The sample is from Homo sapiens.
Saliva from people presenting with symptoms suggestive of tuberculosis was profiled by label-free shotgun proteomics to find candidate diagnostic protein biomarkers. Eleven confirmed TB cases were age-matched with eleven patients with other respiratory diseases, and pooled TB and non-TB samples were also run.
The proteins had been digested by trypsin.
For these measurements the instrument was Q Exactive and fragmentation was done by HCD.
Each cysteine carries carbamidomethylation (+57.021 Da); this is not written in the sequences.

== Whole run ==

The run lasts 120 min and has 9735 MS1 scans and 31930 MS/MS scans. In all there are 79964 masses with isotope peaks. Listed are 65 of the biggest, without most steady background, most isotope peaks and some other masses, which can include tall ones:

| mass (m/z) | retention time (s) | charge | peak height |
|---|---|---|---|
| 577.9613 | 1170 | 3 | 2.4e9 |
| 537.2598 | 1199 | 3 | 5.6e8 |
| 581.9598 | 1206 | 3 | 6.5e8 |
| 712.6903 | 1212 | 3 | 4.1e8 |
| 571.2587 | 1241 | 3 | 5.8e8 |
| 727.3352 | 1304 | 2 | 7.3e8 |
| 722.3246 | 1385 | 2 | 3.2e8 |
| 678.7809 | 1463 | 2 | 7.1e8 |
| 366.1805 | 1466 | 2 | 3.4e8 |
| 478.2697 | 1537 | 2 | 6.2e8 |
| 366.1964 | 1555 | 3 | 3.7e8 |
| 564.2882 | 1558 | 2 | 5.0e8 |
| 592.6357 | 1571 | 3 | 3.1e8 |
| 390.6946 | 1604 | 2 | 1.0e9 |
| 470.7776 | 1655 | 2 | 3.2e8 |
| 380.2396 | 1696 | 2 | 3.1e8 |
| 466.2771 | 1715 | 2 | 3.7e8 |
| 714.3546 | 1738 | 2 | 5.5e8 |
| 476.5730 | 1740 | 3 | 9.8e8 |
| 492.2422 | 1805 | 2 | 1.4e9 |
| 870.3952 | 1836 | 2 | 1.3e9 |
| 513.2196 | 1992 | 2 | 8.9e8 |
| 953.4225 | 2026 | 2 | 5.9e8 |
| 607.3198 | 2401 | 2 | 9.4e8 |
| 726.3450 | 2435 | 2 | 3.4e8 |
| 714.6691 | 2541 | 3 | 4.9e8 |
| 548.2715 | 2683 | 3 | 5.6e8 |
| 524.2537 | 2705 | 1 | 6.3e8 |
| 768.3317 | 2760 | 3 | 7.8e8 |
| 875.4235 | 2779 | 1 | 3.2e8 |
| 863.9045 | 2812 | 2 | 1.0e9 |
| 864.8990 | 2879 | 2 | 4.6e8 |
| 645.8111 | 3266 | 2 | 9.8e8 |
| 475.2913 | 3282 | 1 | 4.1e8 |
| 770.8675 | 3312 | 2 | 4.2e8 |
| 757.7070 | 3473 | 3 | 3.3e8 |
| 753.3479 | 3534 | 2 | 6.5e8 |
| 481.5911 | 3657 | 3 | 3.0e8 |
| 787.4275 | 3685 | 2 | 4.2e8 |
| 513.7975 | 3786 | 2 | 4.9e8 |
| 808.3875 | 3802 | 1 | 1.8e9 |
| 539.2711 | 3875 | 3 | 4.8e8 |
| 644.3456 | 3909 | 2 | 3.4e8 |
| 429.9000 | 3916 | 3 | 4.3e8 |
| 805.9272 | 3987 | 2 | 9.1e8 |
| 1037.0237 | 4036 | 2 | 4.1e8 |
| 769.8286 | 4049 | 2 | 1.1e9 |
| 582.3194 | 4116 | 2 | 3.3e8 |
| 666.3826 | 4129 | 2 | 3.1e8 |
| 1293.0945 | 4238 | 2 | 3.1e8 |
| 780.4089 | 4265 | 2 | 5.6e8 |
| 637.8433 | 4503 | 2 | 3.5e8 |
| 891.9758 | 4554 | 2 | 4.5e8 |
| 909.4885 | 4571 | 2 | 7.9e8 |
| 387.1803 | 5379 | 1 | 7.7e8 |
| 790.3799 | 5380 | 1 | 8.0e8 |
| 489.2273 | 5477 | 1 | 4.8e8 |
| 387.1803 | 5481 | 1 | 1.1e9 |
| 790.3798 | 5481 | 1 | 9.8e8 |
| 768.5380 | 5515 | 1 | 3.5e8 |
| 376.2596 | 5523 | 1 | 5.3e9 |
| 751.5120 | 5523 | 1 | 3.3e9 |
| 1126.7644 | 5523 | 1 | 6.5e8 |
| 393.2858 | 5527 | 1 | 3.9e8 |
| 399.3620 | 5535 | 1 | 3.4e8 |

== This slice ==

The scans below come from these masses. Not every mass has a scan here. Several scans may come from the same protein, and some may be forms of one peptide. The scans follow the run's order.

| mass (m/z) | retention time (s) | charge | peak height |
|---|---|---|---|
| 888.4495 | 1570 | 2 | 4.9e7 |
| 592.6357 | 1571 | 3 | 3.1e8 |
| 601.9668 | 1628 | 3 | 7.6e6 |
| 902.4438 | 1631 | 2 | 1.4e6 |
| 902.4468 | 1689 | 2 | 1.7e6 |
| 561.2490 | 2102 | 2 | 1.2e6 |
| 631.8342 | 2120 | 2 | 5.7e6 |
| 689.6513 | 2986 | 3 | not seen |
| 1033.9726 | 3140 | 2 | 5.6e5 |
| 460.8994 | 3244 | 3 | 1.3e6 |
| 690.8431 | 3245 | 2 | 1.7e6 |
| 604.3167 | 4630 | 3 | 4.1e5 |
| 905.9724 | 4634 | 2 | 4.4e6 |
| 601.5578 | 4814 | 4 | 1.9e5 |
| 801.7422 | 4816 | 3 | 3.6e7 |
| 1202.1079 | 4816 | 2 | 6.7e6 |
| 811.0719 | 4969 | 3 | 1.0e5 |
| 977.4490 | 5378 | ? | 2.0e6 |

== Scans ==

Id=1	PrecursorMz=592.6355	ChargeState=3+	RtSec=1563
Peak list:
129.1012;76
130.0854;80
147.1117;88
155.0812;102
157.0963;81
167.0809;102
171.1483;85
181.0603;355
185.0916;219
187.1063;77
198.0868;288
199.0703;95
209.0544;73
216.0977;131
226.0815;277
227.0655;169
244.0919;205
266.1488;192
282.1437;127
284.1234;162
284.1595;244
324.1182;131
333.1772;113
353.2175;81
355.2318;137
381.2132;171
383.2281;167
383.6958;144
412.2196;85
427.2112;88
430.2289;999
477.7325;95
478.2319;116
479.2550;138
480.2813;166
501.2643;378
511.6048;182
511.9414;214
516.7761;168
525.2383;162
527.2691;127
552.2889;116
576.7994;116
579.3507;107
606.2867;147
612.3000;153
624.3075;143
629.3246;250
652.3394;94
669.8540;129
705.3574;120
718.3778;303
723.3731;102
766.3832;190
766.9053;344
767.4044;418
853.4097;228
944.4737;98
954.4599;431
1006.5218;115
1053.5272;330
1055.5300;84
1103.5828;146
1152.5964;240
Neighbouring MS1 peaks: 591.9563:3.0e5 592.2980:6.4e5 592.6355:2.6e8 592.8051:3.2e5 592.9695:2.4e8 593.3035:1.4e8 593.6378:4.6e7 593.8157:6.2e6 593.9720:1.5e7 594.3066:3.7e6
Best hit: QDPPSVVVTSHQAPGEK
Match confidence: secure
From: Zinc-alpha-2-glycoprotein (AZGP1, P25311)
Fragment assignments: 430.2289 is y4; 954.4599 is y9; 767.4044 is y15^2 13C; 501.2643 is y5; 766.9053 is y15^2; 1053.5272 is y10; 718.3778 is y14^2; 226.0815 is b2-H2O; 629.3246 is y6; 284.1595 is internal PSV; 1152.5964 is y11; 853.4097 is y8; 185.0916 is internal PS; 511.9414 is y15^3 13C; 244.0919 is b2; 266.1488 is internal PSV-H2O; 766.3832 is y7; 511.6048 is y15^3; 381.2132 is internal PPSV; 227.0655 is b2-NH3; 383.2281 is internal PSVV; 480.2813 is internal PPSVV; 284.1234 is internal PGE; 612.3000 is y6-NH3; 606.2867 is b6-H2O; 383.6958 is y7^2; 479.2550 is y14^3; 216.0977 is a2; 324.1182 is b3-NH3; 669.8540 is y13^2; 282.1437 is internal PPS; 527.2691 is y10^2; 705.3574 is b7-H2O; 576.7994 is y11^2; 478.2319 is y9^2 13C; 333.1772 is y3; 579.3507 is internal PPSVVV; 723.3731 is b7; 167.0809 is internal PS-H2O; 155.0812 is internal PG; 477.7325 is y9^2; 147.1117 is y1; 427.2112 is y8^2; 412.2196 is y4-H2O; 157.0963 is internal PS-CO; 130.0854 is y1-NH3; 187.1063 is internal SV; 129.1012 is y1-H2O

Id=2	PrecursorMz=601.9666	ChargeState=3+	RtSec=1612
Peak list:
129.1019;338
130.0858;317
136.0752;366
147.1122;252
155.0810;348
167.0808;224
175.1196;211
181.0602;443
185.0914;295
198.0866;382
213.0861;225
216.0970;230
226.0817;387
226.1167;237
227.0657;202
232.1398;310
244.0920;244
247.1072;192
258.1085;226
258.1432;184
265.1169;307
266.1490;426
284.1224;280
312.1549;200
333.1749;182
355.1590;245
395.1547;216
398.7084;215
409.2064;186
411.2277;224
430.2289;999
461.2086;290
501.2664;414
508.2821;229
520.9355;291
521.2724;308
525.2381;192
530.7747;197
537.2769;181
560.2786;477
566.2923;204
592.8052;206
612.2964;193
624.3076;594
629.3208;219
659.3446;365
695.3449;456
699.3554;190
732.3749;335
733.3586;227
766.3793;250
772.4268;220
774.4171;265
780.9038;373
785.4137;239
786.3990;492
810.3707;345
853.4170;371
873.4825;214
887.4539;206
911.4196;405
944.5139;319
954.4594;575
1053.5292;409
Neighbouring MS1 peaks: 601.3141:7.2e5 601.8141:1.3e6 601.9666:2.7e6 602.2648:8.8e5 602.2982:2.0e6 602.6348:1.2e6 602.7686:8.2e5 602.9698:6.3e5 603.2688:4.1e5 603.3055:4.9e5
Best hit: none found

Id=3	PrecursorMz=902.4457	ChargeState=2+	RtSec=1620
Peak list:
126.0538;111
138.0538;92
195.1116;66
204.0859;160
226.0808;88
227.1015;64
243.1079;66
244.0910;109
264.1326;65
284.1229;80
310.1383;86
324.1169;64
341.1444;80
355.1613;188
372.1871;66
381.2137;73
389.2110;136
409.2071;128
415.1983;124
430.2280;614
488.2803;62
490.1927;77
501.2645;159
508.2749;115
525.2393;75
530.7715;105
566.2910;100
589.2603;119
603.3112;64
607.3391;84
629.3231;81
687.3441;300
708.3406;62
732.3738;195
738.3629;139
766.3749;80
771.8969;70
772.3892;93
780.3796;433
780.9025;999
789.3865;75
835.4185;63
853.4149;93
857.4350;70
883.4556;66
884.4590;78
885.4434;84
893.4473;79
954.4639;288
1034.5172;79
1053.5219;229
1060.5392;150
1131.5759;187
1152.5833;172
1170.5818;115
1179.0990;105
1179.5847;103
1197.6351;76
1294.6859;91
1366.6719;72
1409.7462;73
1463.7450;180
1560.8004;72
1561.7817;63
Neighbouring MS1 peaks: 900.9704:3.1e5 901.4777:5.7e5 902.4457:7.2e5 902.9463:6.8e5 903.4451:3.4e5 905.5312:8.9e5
Relative to scan 1, this peptide measures about 27.99 Da heavier. Recurring here: that scan's y4, y5, y6, y7, y8, y9, y10 and y11. Shifted by that mass, divided by the ion's charge: scan 1's y14^2 to 732.3738, y15^2 to 780.9025.
Best hit: QDPPS[Formyl]VVVTSHQAPGEK
Match confidence: probable
From: Zinc-alpha-2-glycoprotein (AZGP1, P25311)
Fragment assignments: 780.9025 is y15^2; 430.2280 is y4; 954.4639 is y9; 1053.5219 is y10; 732.3738 is y14^2; 355.1613 is internal APGE; 1463.7450 is y14; 1152.5833 is y11; 501.2645 is y5; 409.2071 is internal PPS[Formyl]V; 508.2749 is internal PPS[Formyl]VV; 244.0910 is b2; 772.3892 is y15-NH3^2; 853.4149 is y8; 226.0808 is b2-H2O; 310.1383 is internal DPP; 607.3391 is internal PPS[Formyl]VVV; 629.3231 is y6; 341.1444 is b3; 284.1229 is internal PGE; 766.3749 is y7; 893.4473 is prec-H2O^2; 1366.6719 is y13; 1560.8004 is y15; 771.8969 is y15-H2O^2; 195.1116 is internal PP; 324.1169 is b3-NH3

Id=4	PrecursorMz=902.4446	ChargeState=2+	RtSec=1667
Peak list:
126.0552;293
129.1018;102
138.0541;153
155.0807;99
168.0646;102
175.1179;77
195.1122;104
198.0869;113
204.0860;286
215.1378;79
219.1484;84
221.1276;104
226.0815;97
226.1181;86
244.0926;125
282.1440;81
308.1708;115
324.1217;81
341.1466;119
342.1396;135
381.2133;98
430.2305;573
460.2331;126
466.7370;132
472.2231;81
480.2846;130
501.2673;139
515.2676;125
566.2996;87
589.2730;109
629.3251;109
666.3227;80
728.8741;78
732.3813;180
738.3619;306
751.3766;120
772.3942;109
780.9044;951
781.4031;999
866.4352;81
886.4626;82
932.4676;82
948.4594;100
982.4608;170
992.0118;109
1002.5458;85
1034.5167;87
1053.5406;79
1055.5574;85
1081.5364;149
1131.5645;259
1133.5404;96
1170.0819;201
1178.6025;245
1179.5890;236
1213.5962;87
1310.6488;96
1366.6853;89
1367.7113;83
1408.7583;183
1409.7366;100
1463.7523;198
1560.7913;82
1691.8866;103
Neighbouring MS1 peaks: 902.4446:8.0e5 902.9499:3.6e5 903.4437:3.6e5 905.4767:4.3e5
Same precursor as scan 3. A modification may sit on another residue here, which would move the fragments between the two sites. Recurring here: that scan's y4, y5, y6, y13, y14, y14^2, y15 and y15^2.
Best hit: QDPPSVVVTS[Formyl]HQAPGEK
Match confidence: uncertain
Alternative assignments: QDPPSVVVT[Formyl]SHQAPGEK, outside chance
From: Zinc-alpha-2-glycoprotein (AZGP1, P25311)
Fragment assignments (best match): 781.4031 is y15^2 13C; 780.9044 is y15^2; 430.2305 is y4; 1463.7523 is y14; 732.3813 is y14^2; 982.4608 is y9; 1081.5364 is y10; 501.2673 is y5; 480.2846 is internal PPSVV; 244.0926 is b2; 341.1466 is b3; 629.3251 is y6; 772.3942 is y15-NH3^2; 129.1018 is y1-H2O; 381.2133 is internal PPSV; 226.0815 is b2-H2O; 1366.6853 is y13; 226.1181 is internal APG; 1560.7913 is y15; 282.1440 is internal PPS; 324.1217 is b3-NH3

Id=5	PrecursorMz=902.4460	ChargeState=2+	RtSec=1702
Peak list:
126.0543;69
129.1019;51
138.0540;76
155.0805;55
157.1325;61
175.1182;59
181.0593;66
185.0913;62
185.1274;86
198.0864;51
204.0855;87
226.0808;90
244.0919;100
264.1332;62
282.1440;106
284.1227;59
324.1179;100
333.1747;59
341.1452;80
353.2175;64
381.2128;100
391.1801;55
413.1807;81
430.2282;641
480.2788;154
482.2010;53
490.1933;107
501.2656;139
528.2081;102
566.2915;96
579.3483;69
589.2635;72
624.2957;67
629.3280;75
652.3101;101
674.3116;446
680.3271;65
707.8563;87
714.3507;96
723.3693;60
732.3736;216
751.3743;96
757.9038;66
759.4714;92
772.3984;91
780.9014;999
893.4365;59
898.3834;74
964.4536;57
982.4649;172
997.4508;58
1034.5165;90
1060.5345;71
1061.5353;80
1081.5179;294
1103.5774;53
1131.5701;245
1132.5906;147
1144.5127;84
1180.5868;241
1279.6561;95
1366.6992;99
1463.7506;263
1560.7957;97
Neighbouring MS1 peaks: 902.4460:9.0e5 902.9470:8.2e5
The same precursor as scan 3. A modification may sit on another residue here, which would move the fragments between the two sites. The peaks in common include scan 3's y4, y5, y6, y13, y14, y14^2, y15 and y15^2.
Best hit: QDPPSVVVTS[Formyl]HQAPGEK
Match confidence: uncertain
Alternative assignments: QDPPSVVVT[Formyl]SHQAPGEK, outside chance
From: Zinc-alpha-2-glycoprotein (AZGP1, P25311)
Fragment assignments (best match): 780.9014 is y15^2; 430.2282 is y4; 1081.5179 is y10; 1463.7506 is y14; 1180.5868 is y11; 732.3736 is y14^2; 982.4649 is y9; 480.2788 is internal PPSVV; 501.2656 is y5; 282.1440 is internal PPS; 652.3101 is b12^2; 244.0919 is b2; 381.2128 is internal PPSV; 324.1179 is b3-NH3; 1366.6992 is y13; 1560.7957 is y15; 1279.6561 is y12; 772.3984 is y15-NH3^2; 226.0808 is b2-H2O; 341.1452 is b3; 629.3280 is y6; 579.3483 is internal PPSVVV; 624.2957 is b6; 185.0913 is internal PS; 264.1332 is internal PPS-H2O; 723.3693 is b7; 333.1747 is y3; 893.4365 is prec-H2O^2; 284.1227 is internal PGE; 964.4536 is y9-H2O; 155.0805 is internal PG; 482.2010 is internal TS[Formyl]HQ; 129.1019 is y1-H2O

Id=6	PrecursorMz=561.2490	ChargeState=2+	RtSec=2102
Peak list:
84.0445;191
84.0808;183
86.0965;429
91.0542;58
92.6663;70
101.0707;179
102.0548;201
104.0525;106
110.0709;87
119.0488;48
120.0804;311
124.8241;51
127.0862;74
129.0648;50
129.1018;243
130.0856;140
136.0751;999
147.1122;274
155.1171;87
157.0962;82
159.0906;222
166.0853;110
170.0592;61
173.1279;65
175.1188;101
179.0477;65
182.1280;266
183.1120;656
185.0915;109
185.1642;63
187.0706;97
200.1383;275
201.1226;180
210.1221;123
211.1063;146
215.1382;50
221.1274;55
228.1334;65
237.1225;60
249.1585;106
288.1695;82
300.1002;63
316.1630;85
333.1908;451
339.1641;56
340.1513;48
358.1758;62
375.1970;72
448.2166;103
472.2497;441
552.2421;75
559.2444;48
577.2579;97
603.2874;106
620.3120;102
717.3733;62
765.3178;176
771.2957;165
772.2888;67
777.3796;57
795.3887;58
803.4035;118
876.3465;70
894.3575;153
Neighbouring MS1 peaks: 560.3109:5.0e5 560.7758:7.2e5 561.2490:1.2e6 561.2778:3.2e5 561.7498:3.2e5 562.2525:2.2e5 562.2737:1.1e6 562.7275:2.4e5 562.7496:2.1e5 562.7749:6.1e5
Best hit: QVEGMEDWK
Match confidence: secure
From: Zinc-alpha-2-glycoprotein (AZGP1, P25311)
Fragment assignments: 333.1908 is y2; 200.1383 is a2; 147.1122 is y1; 129.1018 is y1-H2O; 159.0906 is W immonium; 102.0548 is E immonium; 84.0445 is E-H2O immonium; 84.0808 is K-NH3 immonium; 101.0707 is a1; 765.3178 is y6; 771.2957 is b7-H2O; 894.3575 is y7; 211.1063 is b2-NH3; 130.0856 is y1-NH3; 210.1221 is b2-H2O; 104.0525 is M immonium; 448.2166 is y3; 577.2579 is y4; 316.1630 is y2-NH3; 552.2421 is prec-H2O^2; 876.3465 is y7-H2O; 228.1334 is b2; 339.1641 is b3-H2O; 340.1513 is b3-NH3; 559.2444 is y4-H2O

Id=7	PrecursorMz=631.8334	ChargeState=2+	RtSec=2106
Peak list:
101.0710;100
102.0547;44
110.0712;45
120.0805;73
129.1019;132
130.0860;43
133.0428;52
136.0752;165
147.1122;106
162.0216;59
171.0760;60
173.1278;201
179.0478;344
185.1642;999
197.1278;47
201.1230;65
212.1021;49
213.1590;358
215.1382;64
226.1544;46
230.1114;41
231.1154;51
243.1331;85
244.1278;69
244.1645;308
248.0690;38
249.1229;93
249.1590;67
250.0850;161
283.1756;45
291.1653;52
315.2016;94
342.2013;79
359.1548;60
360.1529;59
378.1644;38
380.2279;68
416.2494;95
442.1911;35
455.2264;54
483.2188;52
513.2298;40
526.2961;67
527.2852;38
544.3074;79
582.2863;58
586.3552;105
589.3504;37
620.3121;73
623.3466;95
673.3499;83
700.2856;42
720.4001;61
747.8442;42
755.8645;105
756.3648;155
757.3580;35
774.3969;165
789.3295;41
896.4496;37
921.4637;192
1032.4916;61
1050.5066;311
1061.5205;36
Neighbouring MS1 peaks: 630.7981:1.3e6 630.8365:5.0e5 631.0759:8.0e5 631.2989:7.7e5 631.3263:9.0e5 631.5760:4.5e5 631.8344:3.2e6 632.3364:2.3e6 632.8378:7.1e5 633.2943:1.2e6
Best hit: unknown

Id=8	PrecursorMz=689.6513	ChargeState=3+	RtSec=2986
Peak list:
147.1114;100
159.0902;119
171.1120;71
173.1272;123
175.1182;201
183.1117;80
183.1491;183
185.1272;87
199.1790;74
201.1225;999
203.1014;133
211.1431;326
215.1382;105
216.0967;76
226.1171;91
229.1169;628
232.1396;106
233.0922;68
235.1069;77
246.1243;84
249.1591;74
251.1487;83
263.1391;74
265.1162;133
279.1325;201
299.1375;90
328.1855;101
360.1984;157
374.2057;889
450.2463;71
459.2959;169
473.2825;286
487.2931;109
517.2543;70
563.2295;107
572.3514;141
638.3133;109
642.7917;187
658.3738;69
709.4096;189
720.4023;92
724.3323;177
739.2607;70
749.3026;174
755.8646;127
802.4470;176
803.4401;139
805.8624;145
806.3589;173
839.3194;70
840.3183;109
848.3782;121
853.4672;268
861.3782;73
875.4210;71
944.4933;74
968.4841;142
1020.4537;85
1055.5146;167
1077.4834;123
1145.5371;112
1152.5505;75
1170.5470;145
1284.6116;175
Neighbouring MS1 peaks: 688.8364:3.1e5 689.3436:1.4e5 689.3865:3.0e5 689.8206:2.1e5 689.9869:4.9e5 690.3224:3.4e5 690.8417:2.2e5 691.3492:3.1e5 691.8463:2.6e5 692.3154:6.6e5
Best hit: DIVEYYNDSN[Deamidated]GSHVLQGR
Match confidence: secure
From: Zinc-alpha-2-glycoprotein (AZGP1, P25311)
Fragment assignments: 201.1225 is a2; 229.1169 is b2; 473.2825 is y4; 853.4672 is y8; 175.1182 is y1; 709.4096 is y6; 642.7917 is y12^2; 724.3323 is y13^2; 806.3589 is y14^2 13C; 1055.5146 is y10; 360.1984 is y3; 1170.5470 is y11; 805.8624 is y14^2; 968.4841 is y9; 572.3514 is y5; 232.1396 is y2; 328.1855 is b3; 1152.5505 is y11-H2O; 861.3782 is y15-H2O^2

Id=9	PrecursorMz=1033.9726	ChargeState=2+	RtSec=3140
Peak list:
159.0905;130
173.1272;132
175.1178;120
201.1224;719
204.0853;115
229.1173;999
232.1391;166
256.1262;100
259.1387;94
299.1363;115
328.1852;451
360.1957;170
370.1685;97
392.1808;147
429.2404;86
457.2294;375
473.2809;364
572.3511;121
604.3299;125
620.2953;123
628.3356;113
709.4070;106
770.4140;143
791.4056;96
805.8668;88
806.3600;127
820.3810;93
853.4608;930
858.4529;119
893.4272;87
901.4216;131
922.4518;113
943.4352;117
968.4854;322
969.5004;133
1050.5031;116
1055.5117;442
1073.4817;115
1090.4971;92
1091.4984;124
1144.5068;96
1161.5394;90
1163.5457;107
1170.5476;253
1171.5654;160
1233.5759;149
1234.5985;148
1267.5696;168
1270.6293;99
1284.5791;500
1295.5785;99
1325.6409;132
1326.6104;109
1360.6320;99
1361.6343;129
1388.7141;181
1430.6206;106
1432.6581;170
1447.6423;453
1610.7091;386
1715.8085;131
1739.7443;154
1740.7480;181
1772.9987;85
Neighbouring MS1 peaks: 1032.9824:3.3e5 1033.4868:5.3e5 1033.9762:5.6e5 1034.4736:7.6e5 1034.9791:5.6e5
Same neutral mass as scan 8, at another charge, but 3 min later. The peaks in common include that scan's y4, y5, y6, y8, y9, y10, y11 and y14^2.
Best hit: DIVEYYNDSN[Deamidated]GSHVLQGR
Match confidence: secure
From: Zinc-alpha-2-glycoprotein (AZGP1, P25311)
Fragment assignments: 229.1173 is b2; 853.4608 is y8; 201.1224 is a2; 1284.5791 is y12; 1447.6423 is y13; 328.1852 is b3; 1055.5117 is y10; 1610.7091 is y14; 457.2294 is b4; 473.2809 is y4; 968.4854 is y9; 1170.5476 is y11; 1740.7480 is y15 13C; 360.1957 is y3; 1267.5696 is y12-NH3; 232.1391 is y2; 1739.7443 is y15; 392.1808 is internal VEY; 620.2953 is b5; 572.3511 is y5; 175.1178 is y1; 709.4070 is y6; 1430.6206 is y13-NH3; 805.8668 is y14^2

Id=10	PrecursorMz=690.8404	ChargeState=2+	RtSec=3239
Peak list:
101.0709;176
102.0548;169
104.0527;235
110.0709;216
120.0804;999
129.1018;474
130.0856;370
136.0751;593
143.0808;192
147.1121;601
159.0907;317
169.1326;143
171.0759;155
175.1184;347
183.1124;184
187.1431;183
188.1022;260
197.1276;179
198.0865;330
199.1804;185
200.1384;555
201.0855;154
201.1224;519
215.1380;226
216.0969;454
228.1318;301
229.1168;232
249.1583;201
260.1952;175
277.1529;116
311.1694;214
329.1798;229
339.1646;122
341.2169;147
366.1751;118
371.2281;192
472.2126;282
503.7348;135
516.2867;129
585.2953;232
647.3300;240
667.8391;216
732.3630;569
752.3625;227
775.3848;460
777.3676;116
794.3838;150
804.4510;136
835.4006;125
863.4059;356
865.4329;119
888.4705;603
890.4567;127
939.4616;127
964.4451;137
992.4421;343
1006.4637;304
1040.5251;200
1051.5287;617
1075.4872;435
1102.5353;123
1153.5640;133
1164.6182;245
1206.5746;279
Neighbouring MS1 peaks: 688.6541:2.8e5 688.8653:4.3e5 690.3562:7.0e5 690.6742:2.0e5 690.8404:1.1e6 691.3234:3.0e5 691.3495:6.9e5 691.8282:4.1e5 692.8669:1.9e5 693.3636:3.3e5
Best hit: AREDIFMET[Formyl]LK
Match confidence: probable
From: Zinc-alpha-2-glycoprotein (AZGP1, P25311)
Fragment assignments: 120.0804 is F immonium; 147.1121 is y1; 732.3630 is b6; 129.1018 is y1-H2O; 130.0856 is y1-NH3; 863.4059 is b7; 992.4421 is b8; 472.2126 is b4; 104.0527 is M immonium; 585.2953 is b5; 371.2281 is y3-H2O; 260.1952 is y2; 102.0548 is E immonium; 964.4451 is a8

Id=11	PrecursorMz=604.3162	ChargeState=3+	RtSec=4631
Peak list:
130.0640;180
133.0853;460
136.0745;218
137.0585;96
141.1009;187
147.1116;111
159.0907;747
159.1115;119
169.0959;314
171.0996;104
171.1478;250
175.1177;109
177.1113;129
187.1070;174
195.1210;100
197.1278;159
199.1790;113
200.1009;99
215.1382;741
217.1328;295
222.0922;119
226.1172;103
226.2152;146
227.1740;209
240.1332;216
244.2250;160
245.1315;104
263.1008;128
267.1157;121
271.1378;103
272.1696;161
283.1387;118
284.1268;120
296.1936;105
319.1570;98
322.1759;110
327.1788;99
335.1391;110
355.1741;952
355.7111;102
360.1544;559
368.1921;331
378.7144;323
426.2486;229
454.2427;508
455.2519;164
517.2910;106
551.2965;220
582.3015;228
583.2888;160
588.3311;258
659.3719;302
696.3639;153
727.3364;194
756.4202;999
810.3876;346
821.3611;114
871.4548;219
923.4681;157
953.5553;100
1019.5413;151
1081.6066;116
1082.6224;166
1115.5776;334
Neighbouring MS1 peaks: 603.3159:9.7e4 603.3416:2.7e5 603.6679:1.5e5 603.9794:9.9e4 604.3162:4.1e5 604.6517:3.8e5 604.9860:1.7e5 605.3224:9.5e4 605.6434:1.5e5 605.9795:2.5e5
Best hit: EIPAWVPFDPAAQIT[Formyl]K
Match confidence: probable
From: Zinc-alpha-2-glycoprotein (AZGP1, P25311)
Fragment assignments: 756.4202 is y7; 355.1741 is internal PAW; 159.0907 is W immonium; 215.1382 is a2; 360.1544 is internal PFD; 454.2427 is internal PAWV; 1115.5776 is y10; 368.1921 is internal PAAQ; 378.7144 is y7^2; 659.3719 is y6; 588.3311 is y5; 551.2965 is internal PAWVP; 871.4548 is y8; 240.1332 is internal PAA; 696.3639 is b6; 147.1116 is y1; 322.1759 is b3-H2O; 517.2910 is y4; 271.1378 is internal AAQ; 195.1210 is y3^2

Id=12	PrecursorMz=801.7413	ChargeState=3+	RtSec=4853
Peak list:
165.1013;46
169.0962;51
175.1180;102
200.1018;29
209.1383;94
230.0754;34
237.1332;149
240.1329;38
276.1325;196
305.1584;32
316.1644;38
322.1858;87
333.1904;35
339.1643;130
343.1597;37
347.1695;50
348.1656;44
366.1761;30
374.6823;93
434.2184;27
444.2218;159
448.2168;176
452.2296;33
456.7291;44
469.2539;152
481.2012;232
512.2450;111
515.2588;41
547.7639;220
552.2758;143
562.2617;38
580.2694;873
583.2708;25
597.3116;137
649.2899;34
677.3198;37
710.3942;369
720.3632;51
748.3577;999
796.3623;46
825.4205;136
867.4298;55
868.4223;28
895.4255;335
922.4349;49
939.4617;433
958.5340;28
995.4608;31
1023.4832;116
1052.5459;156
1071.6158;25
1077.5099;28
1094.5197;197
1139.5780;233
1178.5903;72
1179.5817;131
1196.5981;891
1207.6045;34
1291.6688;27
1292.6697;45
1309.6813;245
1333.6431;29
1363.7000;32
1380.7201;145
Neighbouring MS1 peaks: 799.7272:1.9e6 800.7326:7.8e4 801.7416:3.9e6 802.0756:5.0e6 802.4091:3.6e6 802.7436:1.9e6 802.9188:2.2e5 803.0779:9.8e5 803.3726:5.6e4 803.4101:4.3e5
Best hit: HVEDVPAFQALGSLNDLQFFR
Match confidence: secure
From: Zinc-alpha-2-glycoprotein (AZGP1, P25311)
Fragment assignments: 748.3577 is b7; 1196.5981 is y10; 580.2694 is b5; 939.4617 is y7; 710.3942 is y5; 895.4255 is b8; 1309.6813 is y11; 1139.5780 is y9; 481.2012 is b4; 547.7639 is b10^2; 1094.5197 is b10; 276.1325 is internal FQ; 448.2168 is b8^2; 444.2218 is internal PAFQ; 1052.5459 is y8; 469.2539 is y3; 237.1332 is b2; 1380.7201 is y12; 552.2758 is a5; 597.3116 is y4; 825.4205 is y6; 1179.5817 is y10-NH3; 339.1643 is b6^2; 1023.4832 is b9; 512.2450 is b9^2; 175.1180 is y1; 209.1383 is a2; 374.6823 is b7^2; 322.1858 is y2; 1178.5903 is y10-H2O; 867.4298 is a8; 720.3632 is a7; 169.0962 is internal PA; 347.1695 is internal AFQ; 922.4349 is y7-NH3; 348.1656 is b3-H2O; 515.2588 is internal PAFQA; 316.1644 is internal PAF; 562.2617 is b5-H2O; 677.3198 is b6; 343.1597 is internal LND; 1207.6045 is b11; 230.0754 is internal ND; 452.2296 is y3-NH3; 1363.7000 is y12-NH3; 305.1584 is y2-NH3; 366.1761 is b3; 200.1018 is internal QA; 1333.6431 is b13-H2O; 1291.6688 is y11-H2O

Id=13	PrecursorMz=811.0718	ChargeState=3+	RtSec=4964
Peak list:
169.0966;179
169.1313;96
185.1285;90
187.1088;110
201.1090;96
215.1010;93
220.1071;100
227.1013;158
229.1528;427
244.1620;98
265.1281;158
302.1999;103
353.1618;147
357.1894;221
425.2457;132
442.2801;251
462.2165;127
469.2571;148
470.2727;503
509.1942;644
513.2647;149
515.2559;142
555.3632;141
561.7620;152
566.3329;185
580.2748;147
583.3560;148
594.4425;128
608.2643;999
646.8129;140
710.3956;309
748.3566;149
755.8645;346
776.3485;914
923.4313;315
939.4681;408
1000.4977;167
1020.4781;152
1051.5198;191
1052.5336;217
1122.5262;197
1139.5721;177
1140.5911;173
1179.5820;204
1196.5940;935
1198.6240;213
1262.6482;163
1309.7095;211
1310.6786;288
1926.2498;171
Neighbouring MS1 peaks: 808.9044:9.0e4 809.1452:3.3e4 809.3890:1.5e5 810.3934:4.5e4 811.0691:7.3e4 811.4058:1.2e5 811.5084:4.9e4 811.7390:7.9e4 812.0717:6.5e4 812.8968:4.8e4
Relative to scan 12, this peptide measures about 27.99 Da heavier. Shared peaks include that scan's y3, y5, y7, y8, y9, y10 and y11. Moved by the same mass, divided by the ion's charge: that scan's b2 to 265.1281, b4 to 509.1942, b5 to 608.2643, b6^2 to 353.1618, b7 to 776.3485.
Best hit: [Formyl]-HVEDVPAFQALGSLNDLQFFR
Match confidence: favoured
From: Zinc-alpha-2-glycoprotein (AZGP1, P25311), if the peptide is right
Fragment assignments: 608.2643 is b5; 1196.5940 is y10; 776.3485 is b7; 509.1942 is b4; 939.4681 is y7; 923.4313 is b8; 710.3956 is y5; 1052.5336 is y8; 1309.7095 is y11; 1179.5820 is y10-NH3; 1122.5262 is b10; 169.0966 is internal PA; 1139.5721 is y9; 265.1281 is b2; 561.7620 is b10^2; 748.3566 is a7; 469.2571 is y3; 353.1618 is b6^2; 580.2748 is y4-NH3; 515.2559 is internal PAFQA; 646.8129 is b12^2; 462.2165 is b8^2; 187.1088 is internal DV-CO; 215.1010 is internal DV; 185.1285 is internal AL

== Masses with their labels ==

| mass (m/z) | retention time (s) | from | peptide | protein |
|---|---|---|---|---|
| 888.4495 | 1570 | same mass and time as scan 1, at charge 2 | QDPPSVVVTSHQAPGEK | AZGP1 |
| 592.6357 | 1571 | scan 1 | QDPPSVVVTSHQAPGEK | AZGP1 |
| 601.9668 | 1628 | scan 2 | unknown | - |
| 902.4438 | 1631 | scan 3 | QDPPS[Formyl]VVVTSHQAPGEK | AZGP1 |
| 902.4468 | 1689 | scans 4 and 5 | QDPPSVVVTS[Formyl]HQAPGEK (site uncertain) | AZGP1 |
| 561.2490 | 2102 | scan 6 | QVEGMEDWK | AZGP1 |
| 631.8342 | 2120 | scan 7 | unknown | - |
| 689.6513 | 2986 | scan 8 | DIVEYYNDSN[Deamidated]GSHVLQGR | AZGP1 |
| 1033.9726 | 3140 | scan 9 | DIVEYYNDSN[Deamidated]GSHVLQGR | AZGP1 |
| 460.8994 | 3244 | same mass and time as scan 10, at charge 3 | AREDIFMET[Formyl]LK | AZGP1 |
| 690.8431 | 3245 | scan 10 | AREDIFMET[Formyl]LK | AZGP1 |
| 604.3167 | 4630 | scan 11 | EIPAWVPFDPAAQIT[Formyl]K | AZGP1 |
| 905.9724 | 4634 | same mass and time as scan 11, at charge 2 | EIPAWVPFDPAAQIT[Formyl]K | AZGP1 |
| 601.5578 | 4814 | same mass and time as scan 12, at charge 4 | HVEDVPAFQALGSLNDLQFFR | AZGP1 |
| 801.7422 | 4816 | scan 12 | HVEDVPAFQALGSLNDLQFFR | AZGP1 |
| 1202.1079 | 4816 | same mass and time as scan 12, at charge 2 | HVEDVPAFQALGSLNDLQFFR | AZGP1 |
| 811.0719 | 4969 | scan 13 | [Formyl]-HVEDVPAFQALGSLNDLQFFR (uncertain) | AZGP1, if the peptide is right |
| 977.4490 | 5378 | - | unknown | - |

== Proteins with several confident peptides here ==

- Scans 1, 3, 4, 5, 6, 8, 9, 10, 11 and 12: 6 peptides of Zinc-alpha-2-glycoprotein (AZGP1, P25311). These scans cover residues 40-60, 76-84, 92-120, 150-165 and 204-220 of its 298 residues. Scan 13 may belong here too.